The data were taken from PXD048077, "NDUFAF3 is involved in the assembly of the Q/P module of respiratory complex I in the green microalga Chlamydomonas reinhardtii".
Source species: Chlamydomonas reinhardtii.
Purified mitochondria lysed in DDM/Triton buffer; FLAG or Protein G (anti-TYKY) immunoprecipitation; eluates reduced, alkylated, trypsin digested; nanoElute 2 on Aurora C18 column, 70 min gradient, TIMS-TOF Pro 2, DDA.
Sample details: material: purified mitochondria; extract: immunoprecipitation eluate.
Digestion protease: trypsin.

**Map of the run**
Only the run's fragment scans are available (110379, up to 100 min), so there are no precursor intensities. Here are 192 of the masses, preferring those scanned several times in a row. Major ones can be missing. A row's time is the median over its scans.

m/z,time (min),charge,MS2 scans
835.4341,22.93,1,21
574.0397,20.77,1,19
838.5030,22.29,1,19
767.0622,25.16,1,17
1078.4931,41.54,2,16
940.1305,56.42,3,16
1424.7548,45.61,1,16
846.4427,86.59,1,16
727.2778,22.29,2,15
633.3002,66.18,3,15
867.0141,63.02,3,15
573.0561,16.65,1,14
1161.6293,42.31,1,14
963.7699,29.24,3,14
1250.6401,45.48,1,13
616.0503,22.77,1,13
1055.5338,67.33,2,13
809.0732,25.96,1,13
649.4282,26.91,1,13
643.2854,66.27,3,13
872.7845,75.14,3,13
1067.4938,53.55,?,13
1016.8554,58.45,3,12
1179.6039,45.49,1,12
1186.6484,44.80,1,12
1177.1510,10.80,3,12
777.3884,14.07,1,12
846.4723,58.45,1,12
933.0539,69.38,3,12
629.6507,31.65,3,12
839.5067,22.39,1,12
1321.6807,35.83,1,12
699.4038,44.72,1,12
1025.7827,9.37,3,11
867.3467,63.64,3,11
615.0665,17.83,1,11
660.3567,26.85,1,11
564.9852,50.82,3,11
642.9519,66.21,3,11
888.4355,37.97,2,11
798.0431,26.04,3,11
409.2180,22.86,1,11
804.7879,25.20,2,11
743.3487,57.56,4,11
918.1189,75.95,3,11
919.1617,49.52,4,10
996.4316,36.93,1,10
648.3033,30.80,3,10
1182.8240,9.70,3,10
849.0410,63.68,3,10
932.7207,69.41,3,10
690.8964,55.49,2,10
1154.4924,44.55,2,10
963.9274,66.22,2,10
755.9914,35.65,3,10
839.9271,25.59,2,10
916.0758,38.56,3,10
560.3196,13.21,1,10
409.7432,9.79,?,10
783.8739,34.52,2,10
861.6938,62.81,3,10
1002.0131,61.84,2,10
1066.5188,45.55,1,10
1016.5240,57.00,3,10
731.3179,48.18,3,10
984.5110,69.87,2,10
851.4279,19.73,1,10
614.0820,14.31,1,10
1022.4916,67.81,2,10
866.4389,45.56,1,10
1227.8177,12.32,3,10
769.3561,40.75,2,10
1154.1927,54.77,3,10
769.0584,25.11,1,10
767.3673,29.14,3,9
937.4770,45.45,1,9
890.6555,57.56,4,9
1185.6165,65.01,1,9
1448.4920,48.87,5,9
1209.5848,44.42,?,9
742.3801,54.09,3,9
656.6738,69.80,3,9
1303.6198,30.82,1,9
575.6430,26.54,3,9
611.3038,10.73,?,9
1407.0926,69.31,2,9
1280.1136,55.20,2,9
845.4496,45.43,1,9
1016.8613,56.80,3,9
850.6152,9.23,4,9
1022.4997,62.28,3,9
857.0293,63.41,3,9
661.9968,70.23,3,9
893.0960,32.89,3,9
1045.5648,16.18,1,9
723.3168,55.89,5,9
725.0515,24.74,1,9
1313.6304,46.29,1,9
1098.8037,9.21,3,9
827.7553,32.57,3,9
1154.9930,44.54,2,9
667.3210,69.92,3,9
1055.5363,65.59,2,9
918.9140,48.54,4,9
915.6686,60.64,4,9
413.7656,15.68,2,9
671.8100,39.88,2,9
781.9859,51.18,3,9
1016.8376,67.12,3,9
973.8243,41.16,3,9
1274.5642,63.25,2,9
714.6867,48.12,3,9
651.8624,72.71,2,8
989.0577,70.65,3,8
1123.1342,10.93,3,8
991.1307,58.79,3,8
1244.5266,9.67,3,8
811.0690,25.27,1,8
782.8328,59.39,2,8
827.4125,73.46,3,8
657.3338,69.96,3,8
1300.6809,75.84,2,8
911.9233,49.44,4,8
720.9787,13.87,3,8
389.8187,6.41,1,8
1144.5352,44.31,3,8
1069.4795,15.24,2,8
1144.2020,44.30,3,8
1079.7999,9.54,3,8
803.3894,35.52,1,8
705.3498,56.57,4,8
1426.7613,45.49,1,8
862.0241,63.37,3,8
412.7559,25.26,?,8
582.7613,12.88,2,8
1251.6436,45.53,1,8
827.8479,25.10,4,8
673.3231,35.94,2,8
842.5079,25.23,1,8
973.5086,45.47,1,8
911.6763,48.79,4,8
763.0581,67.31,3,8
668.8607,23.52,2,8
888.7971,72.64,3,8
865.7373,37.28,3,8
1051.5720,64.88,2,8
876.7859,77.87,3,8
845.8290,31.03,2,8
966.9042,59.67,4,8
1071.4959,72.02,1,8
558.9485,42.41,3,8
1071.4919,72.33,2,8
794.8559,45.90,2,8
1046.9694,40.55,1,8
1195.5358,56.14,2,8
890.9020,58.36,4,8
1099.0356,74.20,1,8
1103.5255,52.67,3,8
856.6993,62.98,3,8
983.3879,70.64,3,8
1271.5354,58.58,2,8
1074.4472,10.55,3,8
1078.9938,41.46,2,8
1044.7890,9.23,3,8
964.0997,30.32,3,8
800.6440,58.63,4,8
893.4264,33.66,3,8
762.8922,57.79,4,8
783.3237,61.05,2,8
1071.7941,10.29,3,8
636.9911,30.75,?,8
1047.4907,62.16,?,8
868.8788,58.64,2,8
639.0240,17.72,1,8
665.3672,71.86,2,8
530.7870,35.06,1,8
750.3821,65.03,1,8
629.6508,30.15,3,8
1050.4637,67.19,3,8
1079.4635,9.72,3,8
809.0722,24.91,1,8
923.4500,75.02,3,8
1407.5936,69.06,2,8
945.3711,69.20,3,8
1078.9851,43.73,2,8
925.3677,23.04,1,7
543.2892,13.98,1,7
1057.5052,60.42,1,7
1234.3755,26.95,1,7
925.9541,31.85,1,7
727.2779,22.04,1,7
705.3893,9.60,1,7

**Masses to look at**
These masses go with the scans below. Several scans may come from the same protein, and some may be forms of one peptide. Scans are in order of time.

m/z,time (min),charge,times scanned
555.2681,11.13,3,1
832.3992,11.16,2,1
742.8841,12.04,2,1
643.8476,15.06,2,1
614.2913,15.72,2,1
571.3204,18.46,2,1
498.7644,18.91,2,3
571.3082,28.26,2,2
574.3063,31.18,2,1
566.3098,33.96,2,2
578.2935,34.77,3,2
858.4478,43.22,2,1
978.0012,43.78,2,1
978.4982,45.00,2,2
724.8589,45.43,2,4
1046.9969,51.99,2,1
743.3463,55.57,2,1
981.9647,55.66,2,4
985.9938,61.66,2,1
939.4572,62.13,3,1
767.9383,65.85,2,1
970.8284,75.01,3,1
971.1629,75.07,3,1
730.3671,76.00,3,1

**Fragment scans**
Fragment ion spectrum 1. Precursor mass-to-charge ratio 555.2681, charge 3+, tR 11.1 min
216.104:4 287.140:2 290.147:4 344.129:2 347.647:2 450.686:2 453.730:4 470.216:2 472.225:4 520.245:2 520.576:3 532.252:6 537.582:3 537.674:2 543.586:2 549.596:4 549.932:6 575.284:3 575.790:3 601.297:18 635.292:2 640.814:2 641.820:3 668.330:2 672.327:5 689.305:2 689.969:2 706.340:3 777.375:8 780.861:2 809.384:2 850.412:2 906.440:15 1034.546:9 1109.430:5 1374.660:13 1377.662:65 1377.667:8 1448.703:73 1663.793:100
Candidate: SQAPMDKPHAPVDDR (secure, 99%)
Ion assignments: 1663.793 = precursor | 1448.703 = y13 | 1377.662 = y12 | 601.297 = y5 | 906.440 = y8 | 1374.660 = b13 | 1034.546 = y9 | 549.932 = precursor-17(3+) isotope | 532.252 = b10(2+) | 672.327 = y6 | 549.596 = precursor-17(3+) | 290.147 = y2 | 453.730 = y8(2+) | 472.225 = int(PMDK) | 575.790 = y10(2+) isotope | 575.284 = y10(2+) | 706.340 = int(PMDKPH) | 287.140 = b3 | 640.814 = y11(2+) | 344.129 = int(PMD) | 809.384 = y7

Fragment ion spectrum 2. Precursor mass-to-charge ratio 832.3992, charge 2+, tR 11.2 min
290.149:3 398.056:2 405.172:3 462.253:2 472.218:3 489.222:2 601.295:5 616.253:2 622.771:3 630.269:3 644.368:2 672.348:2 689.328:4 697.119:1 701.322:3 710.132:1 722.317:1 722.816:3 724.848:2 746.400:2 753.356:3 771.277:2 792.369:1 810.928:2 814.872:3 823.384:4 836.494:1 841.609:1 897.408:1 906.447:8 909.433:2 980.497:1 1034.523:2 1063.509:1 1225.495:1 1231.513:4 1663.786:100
Same neutral mass as scan 1, at another charge and at about the same time. The peaks in common include scan 1's y2, y5, y8 and y9.
Candidate: SQAPMDKPHAPVDDR (secure, 99%)
Ion assignments: 1663.786 = precursor | 906.447 = y8 | 601.295 = y5 | 689.328 = y12(2+) | 823.384 = precursor-18(2+) | 405.172 = y3 | 290.149 = y2 | 724.848 = y13(2+) | 1034.523 = y9 | 792.369 = y7-17 | 1063.509 = b10

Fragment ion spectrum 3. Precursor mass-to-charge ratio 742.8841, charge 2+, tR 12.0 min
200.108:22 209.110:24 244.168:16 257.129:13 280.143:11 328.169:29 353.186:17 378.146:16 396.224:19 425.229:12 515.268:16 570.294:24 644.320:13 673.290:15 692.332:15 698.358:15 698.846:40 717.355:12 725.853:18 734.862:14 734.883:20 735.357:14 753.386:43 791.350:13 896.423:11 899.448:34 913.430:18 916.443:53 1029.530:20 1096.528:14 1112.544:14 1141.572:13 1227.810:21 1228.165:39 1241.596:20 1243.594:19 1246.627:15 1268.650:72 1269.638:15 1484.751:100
Candidate: AQQQLYTHAAEPK (probable, 90%)
Ion assignments: 1484.751 = precursor | 916.443 = y8 | 753.386 = y7 | 698.846 = y12-17(2+) | 570.294 = y10-18(2+) | 1241.596 = b11 | 1029.530 = y9 | 244.168 = y2 | 515.268 = y9(2+) | 698.358 = y12-18(2+) | 1112.544 = b10

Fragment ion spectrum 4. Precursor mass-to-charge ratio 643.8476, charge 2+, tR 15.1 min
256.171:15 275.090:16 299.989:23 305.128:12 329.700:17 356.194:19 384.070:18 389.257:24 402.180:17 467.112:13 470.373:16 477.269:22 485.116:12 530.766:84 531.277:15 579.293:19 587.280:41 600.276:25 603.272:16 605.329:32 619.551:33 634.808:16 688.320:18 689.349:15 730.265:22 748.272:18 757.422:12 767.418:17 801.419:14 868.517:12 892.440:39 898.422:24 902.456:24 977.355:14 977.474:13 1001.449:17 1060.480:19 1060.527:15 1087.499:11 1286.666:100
Candidate: ILPADATQTQTK (probable, 90%)
Ion assignments: 530.766 = y10(2+) | 892.440 = y8 | 605.329 = y5 | 477.269 = y4 | 1060.527 = y10 | 689.349 = y6-17

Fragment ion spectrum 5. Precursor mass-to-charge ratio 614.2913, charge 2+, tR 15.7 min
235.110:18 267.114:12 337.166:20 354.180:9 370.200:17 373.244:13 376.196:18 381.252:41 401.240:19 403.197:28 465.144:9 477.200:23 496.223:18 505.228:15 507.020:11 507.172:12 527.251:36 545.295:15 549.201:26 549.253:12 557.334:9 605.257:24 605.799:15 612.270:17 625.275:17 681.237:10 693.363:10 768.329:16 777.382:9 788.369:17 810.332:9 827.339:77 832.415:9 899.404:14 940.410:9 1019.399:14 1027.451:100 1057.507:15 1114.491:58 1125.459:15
Candidate: ISSLSDGEYEK (secure, 99%)
Ion assignments: 1027.451 = y9 | 827.339 = y7 | 1114.491 = y10 | 401.240 = b4 | 625.275 = y5 | 505.228 = y9-18(2+) | 373.244 = a4 | 940.410 = y8

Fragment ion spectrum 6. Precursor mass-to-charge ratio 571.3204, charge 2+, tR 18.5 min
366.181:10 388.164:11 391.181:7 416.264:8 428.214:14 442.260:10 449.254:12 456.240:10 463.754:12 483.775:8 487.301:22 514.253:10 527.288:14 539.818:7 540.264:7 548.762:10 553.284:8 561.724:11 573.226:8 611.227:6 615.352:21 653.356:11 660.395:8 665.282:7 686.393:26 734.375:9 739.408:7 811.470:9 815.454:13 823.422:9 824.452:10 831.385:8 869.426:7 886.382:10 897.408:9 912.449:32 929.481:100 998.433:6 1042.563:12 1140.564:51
Candidate: VLDQAQALQR (secure, 99%)
Ion assignments: 929.481 = y8 | 912.449 = y8-17 | 686.393 = y6 | 487.301 = y4 | 615.352 = y5 | 428.214 = int(LDQA) | 527.288 = b5 | 1042.563 = y9 | 456.240 = b4 | 416.264 = y3

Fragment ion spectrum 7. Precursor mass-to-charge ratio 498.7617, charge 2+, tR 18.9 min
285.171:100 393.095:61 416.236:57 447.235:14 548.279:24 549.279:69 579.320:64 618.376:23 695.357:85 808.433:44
Candidate: STLFTGSQR (secure, 99%)
Ion assignments: 695.357 = y6 | 808.433 = y7 | 548.279 = y5 | 447.235 = y4

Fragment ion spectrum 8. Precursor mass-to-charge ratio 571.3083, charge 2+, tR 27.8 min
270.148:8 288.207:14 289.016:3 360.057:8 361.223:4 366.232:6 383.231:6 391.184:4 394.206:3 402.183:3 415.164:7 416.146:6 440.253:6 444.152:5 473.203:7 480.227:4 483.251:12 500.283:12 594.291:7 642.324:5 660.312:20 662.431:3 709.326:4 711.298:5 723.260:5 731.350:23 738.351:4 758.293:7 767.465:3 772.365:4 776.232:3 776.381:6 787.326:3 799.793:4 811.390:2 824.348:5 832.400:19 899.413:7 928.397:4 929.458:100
Candidate: VLPTAC[+57.0215]PDIR (secure, 99%)
Ion assignments: 929.458 = y8 | 731.350 = y6 | 660.312 = y5 | 832.400 = y7 | 288.207 = y2 | 483.251 = y4-17 | 500.283 = y4 | 383.231 = int(LPTA) | 642.324 = b6 | 444.152 = int(AC[+57.0215]PD)

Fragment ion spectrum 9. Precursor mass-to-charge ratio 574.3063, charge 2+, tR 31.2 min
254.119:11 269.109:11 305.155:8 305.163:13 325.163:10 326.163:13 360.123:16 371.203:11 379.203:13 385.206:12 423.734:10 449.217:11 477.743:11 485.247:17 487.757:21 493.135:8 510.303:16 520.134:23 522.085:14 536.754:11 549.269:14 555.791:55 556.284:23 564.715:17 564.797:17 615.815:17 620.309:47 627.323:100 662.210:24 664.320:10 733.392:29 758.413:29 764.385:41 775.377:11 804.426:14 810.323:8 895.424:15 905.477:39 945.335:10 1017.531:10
Candidate: EITALAPSAM[+15.9949]K (favoured, 65%); or EITALAP[+15.9949]SAMK (outside chance, 10%)
Ion assignments, assuming the first: 620.309 = y6 | 905.477 = y9 | 733.392 = y7 | 804.426 = y8 | 549.269 = y5

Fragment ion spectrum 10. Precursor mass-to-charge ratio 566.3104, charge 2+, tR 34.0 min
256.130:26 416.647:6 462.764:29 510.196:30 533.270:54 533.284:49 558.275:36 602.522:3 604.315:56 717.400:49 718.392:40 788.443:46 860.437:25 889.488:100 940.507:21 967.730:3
Candidate: EITALAPSAMK (secure, 99%)
Ion assignments: 889.488 = y9 | 604.315 = y6 | 533.270 = y5 | 717.400 = y7 | 788.443 = y8 | 256.130 = int(APS)

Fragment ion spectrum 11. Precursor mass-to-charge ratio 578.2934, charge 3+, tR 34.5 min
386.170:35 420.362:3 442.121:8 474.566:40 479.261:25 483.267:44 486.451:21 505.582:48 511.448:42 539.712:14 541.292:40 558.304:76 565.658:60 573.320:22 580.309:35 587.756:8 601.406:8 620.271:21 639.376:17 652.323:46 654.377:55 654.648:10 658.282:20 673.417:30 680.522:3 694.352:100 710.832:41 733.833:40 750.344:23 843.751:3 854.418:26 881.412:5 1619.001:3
Candidate: no reliable match

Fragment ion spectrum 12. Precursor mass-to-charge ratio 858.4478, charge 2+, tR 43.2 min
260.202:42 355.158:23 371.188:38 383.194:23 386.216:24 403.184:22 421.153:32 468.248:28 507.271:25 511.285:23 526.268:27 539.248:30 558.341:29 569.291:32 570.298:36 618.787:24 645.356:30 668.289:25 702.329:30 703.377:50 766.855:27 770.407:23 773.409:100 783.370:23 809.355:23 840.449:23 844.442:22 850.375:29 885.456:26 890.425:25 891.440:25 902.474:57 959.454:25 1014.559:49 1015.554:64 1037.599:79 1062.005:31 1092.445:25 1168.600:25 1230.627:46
Candidate: TEAALTDLQAGADAQLK (probable, 90%)
Ion assignments: 773.409 = y8 | 1014.559 = y10 | 1230.627 = y12 | 260.202 = y2 | 569.291 = b6-18 | 645.356 = y6 | 702.329 = b7 | 468.248 = b5-18 | 355.158 = b4-18

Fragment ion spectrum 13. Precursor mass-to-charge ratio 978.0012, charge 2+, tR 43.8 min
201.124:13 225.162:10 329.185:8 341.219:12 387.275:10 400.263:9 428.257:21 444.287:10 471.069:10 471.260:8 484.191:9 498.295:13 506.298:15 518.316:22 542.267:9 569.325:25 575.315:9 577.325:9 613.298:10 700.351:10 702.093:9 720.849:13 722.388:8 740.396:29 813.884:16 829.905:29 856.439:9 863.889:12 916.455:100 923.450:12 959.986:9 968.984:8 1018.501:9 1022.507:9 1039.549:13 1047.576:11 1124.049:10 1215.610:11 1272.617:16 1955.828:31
Candidate: VVVEAANGPTTPEGDMVLR (probable, 90%)
Ion assignments: 916.455 = y8 | 740.396 = b8 | 569.325 = b6 | 518.316 = y4 | 1272.617 = y12 | 498.295 = b5 | 720.849 = y14-17(2+) | 1039.549 = b11 | 1215.610 = y11 | 387.275 = y3 | 1022.507 = b11-17 | 722.388 = b8-18 | 968.984 = precursor-18(2+)

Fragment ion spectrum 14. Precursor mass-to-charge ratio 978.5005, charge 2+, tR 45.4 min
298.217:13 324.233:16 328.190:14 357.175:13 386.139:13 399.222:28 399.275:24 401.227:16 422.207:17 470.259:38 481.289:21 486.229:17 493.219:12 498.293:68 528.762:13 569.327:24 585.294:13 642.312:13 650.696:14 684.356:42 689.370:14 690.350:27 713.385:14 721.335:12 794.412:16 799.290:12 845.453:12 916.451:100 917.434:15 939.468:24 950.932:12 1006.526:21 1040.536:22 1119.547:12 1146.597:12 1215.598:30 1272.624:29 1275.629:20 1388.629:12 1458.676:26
Against scan 13, the neutral mass is about 1.00 Da heavier. Shared peaks include that scan's b5, b6, y8, y11 and y12. Shifted by that mass: scan 13's b11 to 1040.536.
Candidate: VVVEAAN[+0.9840]GPTTPEGDMVLR (probable, 85%)
Ion assignments: 916.451 = y8 | 498.293 = b5 | 684.356 = b7 | 1215.598 = y11 | 1272.624 = y12 | 399.222 = int(VVEA) | 690.350 = y6 | 1458.676 = y14 | 569.327 = b6 | 939.468 = b10 | 1040.536 = b11 | 298.217 = b3 | 357.175 = int(GPTT) | 721.335 = y14-17(2+) | 1119.547 = b12-18

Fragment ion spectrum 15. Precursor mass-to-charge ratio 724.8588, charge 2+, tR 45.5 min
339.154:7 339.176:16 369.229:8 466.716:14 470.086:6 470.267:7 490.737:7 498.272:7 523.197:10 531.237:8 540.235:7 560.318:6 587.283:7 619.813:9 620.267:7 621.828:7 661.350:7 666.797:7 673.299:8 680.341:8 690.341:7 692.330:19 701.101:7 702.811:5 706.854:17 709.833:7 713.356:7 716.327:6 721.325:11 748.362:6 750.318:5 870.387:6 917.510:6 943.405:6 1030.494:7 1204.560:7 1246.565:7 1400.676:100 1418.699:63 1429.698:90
Candidate: unassigned

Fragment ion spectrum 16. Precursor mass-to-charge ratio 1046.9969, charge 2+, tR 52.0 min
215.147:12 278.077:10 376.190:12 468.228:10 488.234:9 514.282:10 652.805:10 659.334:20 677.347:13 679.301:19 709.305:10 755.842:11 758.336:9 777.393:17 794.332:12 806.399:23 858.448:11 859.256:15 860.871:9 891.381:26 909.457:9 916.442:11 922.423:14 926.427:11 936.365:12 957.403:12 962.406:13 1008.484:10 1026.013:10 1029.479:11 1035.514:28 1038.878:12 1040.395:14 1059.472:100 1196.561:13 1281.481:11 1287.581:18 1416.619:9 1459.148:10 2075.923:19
Candidate: EIIGTYEDIPAPDMNTDAK (probable, 90%)
Ion assignments: 1059.472 = y10 | 891.381 = y8 | 806.399 = b7 | 659.334 = b6-18 | 679.301 = y6 | 1287.581 = y12 | 962.406 = y9 | 677.347 = b6 | 794.332 = y7 | 514.282 = b5 | 860.871 = y16-17(2+) | 1416.619 = y13

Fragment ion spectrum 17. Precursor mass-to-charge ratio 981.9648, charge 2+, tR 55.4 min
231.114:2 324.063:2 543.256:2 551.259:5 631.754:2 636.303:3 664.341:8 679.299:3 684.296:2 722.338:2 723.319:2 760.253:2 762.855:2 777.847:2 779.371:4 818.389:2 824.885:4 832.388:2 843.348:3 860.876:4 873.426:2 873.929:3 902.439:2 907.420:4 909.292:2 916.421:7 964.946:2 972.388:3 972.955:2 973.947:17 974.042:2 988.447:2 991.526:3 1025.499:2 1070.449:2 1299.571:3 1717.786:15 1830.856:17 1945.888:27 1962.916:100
Candidate: SSGPRNEN[+0.9840]EVLQEFQ[+0.9840]AR (outside chance, 5%); or SSGPRN[+0.9840]ENEVLQEFQ[+0.9840]AR (outside chance, 5%); or SSGPRNEN[+0.9840]EVLQ[+0.9840]EFQAR (outside chance, 5%); or SSGPRN[+0.9840]ENEVLQ[+0.9840]EFQAR (outside chance, 5%)
Ion assignments, assuming the first: 1962.916 = precursor | 1717.786 = b15 | 779.371 = y6 | 991.526 = y8 | 843.348 = b8 | 972.388 = b9 | 972.955 = precursor-18(2+)

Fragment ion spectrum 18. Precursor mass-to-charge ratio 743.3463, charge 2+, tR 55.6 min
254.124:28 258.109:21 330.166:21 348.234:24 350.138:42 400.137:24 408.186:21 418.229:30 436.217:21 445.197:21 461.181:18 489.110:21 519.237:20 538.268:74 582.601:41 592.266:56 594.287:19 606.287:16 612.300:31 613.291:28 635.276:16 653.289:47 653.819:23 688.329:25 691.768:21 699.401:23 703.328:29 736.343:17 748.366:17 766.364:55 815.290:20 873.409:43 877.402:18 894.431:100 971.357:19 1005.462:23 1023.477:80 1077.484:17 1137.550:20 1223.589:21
Candidate: not identified

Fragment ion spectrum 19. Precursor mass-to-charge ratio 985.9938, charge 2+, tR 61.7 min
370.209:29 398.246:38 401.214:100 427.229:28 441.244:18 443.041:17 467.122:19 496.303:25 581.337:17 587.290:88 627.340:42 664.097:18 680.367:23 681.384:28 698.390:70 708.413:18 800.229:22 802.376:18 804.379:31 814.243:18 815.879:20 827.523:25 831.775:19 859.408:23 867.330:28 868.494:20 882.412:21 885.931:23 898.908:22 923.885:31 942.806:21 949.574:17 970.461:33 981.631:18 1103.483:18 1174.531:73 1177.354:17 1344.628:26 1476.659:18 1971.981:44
Candidate: AAVVGAGTAVADWSQWPER (secure, 99%)
Ion assignments: 401.214 = y3 | 587.290 = y4 | 1174.531 = y9 | 698.390 = b9 | 627.340 = b8 | 398.246 = b5 | 970.461 = y7-18 | 1344.628 = y11 | 680.367 = b9-18 | 868.494 = b11 | 815.879 = y15(2+) | 802.376 = y6 | 1103.483 = y8

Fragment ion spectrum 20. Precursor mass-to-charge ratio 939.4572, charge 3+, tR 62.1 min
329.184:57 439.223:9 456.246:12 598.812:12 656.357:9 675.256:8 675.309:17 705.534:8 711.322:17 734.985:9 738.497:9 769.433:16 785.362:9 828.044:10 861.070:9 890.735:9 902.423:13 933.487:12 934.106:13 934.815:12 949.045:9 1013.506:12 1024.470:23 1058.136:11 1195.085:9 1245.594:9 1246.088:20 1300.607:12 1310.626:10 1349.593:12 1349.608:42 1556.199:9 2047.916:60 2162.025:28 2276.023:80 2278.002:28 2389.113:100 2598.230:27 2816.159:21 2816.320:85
Candidate: SLQVLDLEDAQLAAPQDSTYQHMSR (probable, 90%)
Ion assignments: 2389.113 = y21 | 2276.023 = y20 | 2047.916 = y18 | 329.184 = b3 | 2598.230 = y23-18 | 1024.470 = y18(2+) | 675.309 = y11(2+) | 769.433 = b7 | 902.423 = y16(2+) | 1013.506 = b9 | 456.246 = int(QVLD) | 1349.593 = y11 | 656.357 = b6

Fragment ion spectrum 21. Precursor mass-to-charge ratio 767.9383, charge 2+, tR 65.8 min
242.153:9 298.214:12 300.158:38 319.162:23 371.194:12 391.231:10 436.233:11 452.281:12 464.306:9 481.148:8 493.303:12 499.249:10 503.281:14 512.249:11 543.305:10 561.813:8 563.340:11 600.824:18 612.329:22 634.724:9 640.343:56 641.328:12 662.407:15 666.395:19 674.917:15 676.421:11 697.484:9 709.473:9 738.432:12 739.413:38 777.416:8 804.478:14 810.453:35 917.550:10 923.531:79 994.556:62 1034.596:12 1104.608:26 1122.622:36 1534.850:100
Candidate: DAIIQALAVHALGDK (secure, 99%)
Ion assignments: 1534.850 = precursor | 923.531 = y9 | 994.556 = y10 | 640.343 = y6 | 300.158 = b3 | 739.413 = y7 | 1122.622 = y11 | 810.453 = y8 | 1104.608 = y11-18 | 319.162 = y3 | 612.329 = b6 | 666.395 = y13-17(2+) | 503.281 = y5 | 298.214 = int(AII) | 543.305 = b11-18(2+) | 561.813 = y11(2+)

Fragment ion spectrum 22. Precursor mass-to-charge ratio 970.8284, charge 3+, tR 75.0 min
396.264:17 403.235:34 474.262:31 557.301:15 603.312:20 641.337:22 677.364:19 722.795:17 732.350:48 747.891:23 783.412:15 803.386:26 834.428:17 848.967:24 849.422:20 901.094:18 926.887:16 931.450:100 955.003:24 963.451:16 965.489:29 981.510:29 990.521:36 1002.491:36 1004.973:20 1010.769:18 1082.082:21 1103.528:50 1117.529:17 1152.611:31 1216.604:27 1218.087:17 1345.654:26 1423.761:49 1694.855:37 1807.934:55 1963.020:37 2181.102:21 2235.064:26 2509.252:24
Candidate: ELKPAVASADAVEAAAAELTAQAEEAANAK (probable, 90%)
Ion assignments: 931.450 = y9 | 1807.934 = b19 | 1103.528 = y11 | 1423.761 = b15 | 732.350 = y7 | 1694.855 = b18 | 1963.020 = b21-17 | 990.521 = b21(2+) | 1002.491 = y10 | 403.235 = y4 | 474.262 = y5 | 1152.611 = b12 | 965.489 = b10-17 | 981.510 = b21-18(2+) | 1216.604 = y12 | 803.386 = y8 | 1345.654 = y13 | 955.003 = b20(2+) | 747.891 = b16(2+) | 641.337 = b13(2+) | 603.312 = y6 | 783.412 = b17(2+)

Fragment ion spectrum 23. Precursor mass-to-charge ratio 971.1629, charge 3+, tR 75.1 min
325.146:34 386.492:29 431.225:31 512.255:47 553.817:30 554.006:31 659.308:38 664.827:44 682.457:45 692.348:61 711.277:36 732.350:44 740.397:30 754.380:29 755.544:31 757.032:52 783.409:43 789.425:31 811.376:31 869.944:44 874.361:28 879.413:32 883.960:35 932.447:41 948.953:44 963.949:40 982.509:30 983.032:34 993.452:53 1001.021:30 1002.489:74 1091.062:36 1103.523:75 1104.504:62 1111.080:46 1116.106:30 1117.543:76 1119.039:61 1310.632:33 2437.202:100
Candidate: ELKPAVASADAVEAAAAELTAQAEEAANAK at M+1 (uncertain, 60%)
Ion assignments: 2437.202 = b25 | 1103.523 = y11 | 1002.489 = y10 | 664.827 = y13-17(2+) | 732.350 = y7 | 783.409 = b17(2+) | 982.509 = b10

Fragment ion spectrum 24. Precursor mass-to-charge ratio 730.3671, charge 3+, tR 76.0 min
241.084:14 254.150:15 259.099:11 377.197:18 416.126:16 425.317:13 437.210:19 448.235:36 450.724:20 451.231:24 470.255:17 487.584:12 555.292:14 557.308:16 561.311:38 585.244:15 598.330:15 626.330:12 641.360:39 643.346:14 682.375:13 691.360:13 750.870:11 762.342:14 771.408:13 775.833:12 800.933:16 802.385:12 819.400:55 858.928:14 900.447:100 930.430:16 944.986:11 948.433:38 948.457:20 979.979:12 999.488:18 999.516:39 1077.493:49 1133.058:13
Candidate: VLEQGLMEVLEEEELAAMR (secure, 99%)
Ion assignments: 900.447 = b8 | 819.400 = y7 | 1077.493 = y9 | 999.516 = b9 | 561.311 = y5 | 448.235 = y4 | 948.457 = y8 | 377.197 = y3 | 470.255 = b4 | 930.430 = y8-18 | 771.408 = b7 | 802.385 = y7-17 | 979.979 = y17-18(2+)

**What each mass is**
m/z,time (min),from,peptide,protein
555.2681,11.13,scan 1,SQAPMDKPHAPVDDR,ATP6
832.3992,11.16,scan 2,SQAPMDKPHAPVDDR,ATP6
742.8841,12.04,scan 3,AQQQLYTHAAEPK,RSP3
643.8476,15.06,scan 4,ILPADATQTQTK,RSP3
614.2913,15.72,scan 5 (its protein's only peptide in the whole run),ISSLSDGEYEK,Lipoyl-binding domain-containing protein (A0A2K3DY19) (rests on one peptide)
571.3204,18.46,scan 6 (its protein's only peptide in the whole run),VLDQAQALQR,3-methyl-2-oxobutanoate hydroxymethyltransferase (A0A2K3D2Q6) (rests on one peptide)
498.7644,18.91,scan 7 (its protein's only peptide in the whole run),STLFTGSQR,Aldehyde dehydrogenase domain-containing protein (A8J5Z8) (rests on one peptide)
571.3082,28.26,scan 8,VLPTAC[+57.0215]PDIR,Flagellar associated protein (A0A2K3DES5)
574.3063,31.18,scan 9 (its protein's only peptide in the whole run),EITALAPSAM[+15.9949]K (uncertain),"Actin (P53498), if the peptide is right (rests on one peptide)"
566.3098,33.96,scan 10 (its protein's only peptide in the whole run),EITALAPSAMK,Actin (P53498) (rests on one peptide)
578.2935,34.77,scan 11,no label,-
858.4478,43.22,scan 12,TEAALTDLQAGADAQLK,Uncharacterized protein (A8IHW6)
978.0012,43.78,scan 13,VVVEAANGPTTPEGDMVLR,Glutamate dehydrogenase (A0A2K3DS23)
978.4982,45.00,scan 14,VVVEAAN[+0.9840]GPTTPEGDMVLR,Glutamate dehydrogenase (A0A2K3DS23)
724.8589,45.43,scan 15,no label,-
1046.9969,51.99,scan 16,EIIGTYEDIPAPDMNTDAK,Glutamate dehydrogenase (A0A2K3DS23)
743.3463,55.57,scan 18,no label,-
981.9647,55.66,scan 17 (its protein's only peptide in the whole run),SSGPRNEN[+0.9840]EVLQEFQ[+0.9840]AR (only a guess),"Prefoldin subunit 2 (A0A2K3DKL0), if the peptide is right (rests on one peptide)"
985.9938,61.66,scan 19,AAVVGAGTAVADWSQWPER,MICOS complex subunit MIC60 (A0A2K3DGB1)
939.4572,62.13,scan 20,SLQVLDLEDAQLAAPQDSTYQHMSR,Flagellar associated protein (A0A2K3DES5)
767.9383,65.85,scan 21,DAIIQALAVHALGDK,RSP3
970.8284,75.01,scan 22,ELKPAVASADAVEAAAAELTAQAEEAANAK,RSP3
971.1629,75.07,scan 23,ELKPAVASADAVEAAAAELTAQAEEAANAK at M+1 (uncertain),"RSP3, if the peptide is right"
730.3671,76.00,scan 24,VLEQGLMEVLEEEELAAMR,RSP3

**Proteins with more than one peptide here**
- Scans 3, 4, 21, 22 and 24: 5 peptides of Flagellar radial spoke protein 3 (RSP3, P12759). These scans cover residues 6-18, 57-68, 169-187, 361-390 and 488-502 of its 516 residues. Scan 23 may belong here too.
- Scans 8 and 20: 2 peptides of Flagellar associated protein (CHLRE_09g397993v5, A0A2K3DES5). These scans cover residues 131-155 and 248-257 of its 335 residues.
- Scans 13, 14 and 16: 2 peptides of Glutamate dehydrogenase (CHLRE_05g232150v5, A0A2K3DS23). These scans cover residues 167-185 and 344-362 of its 448 residues.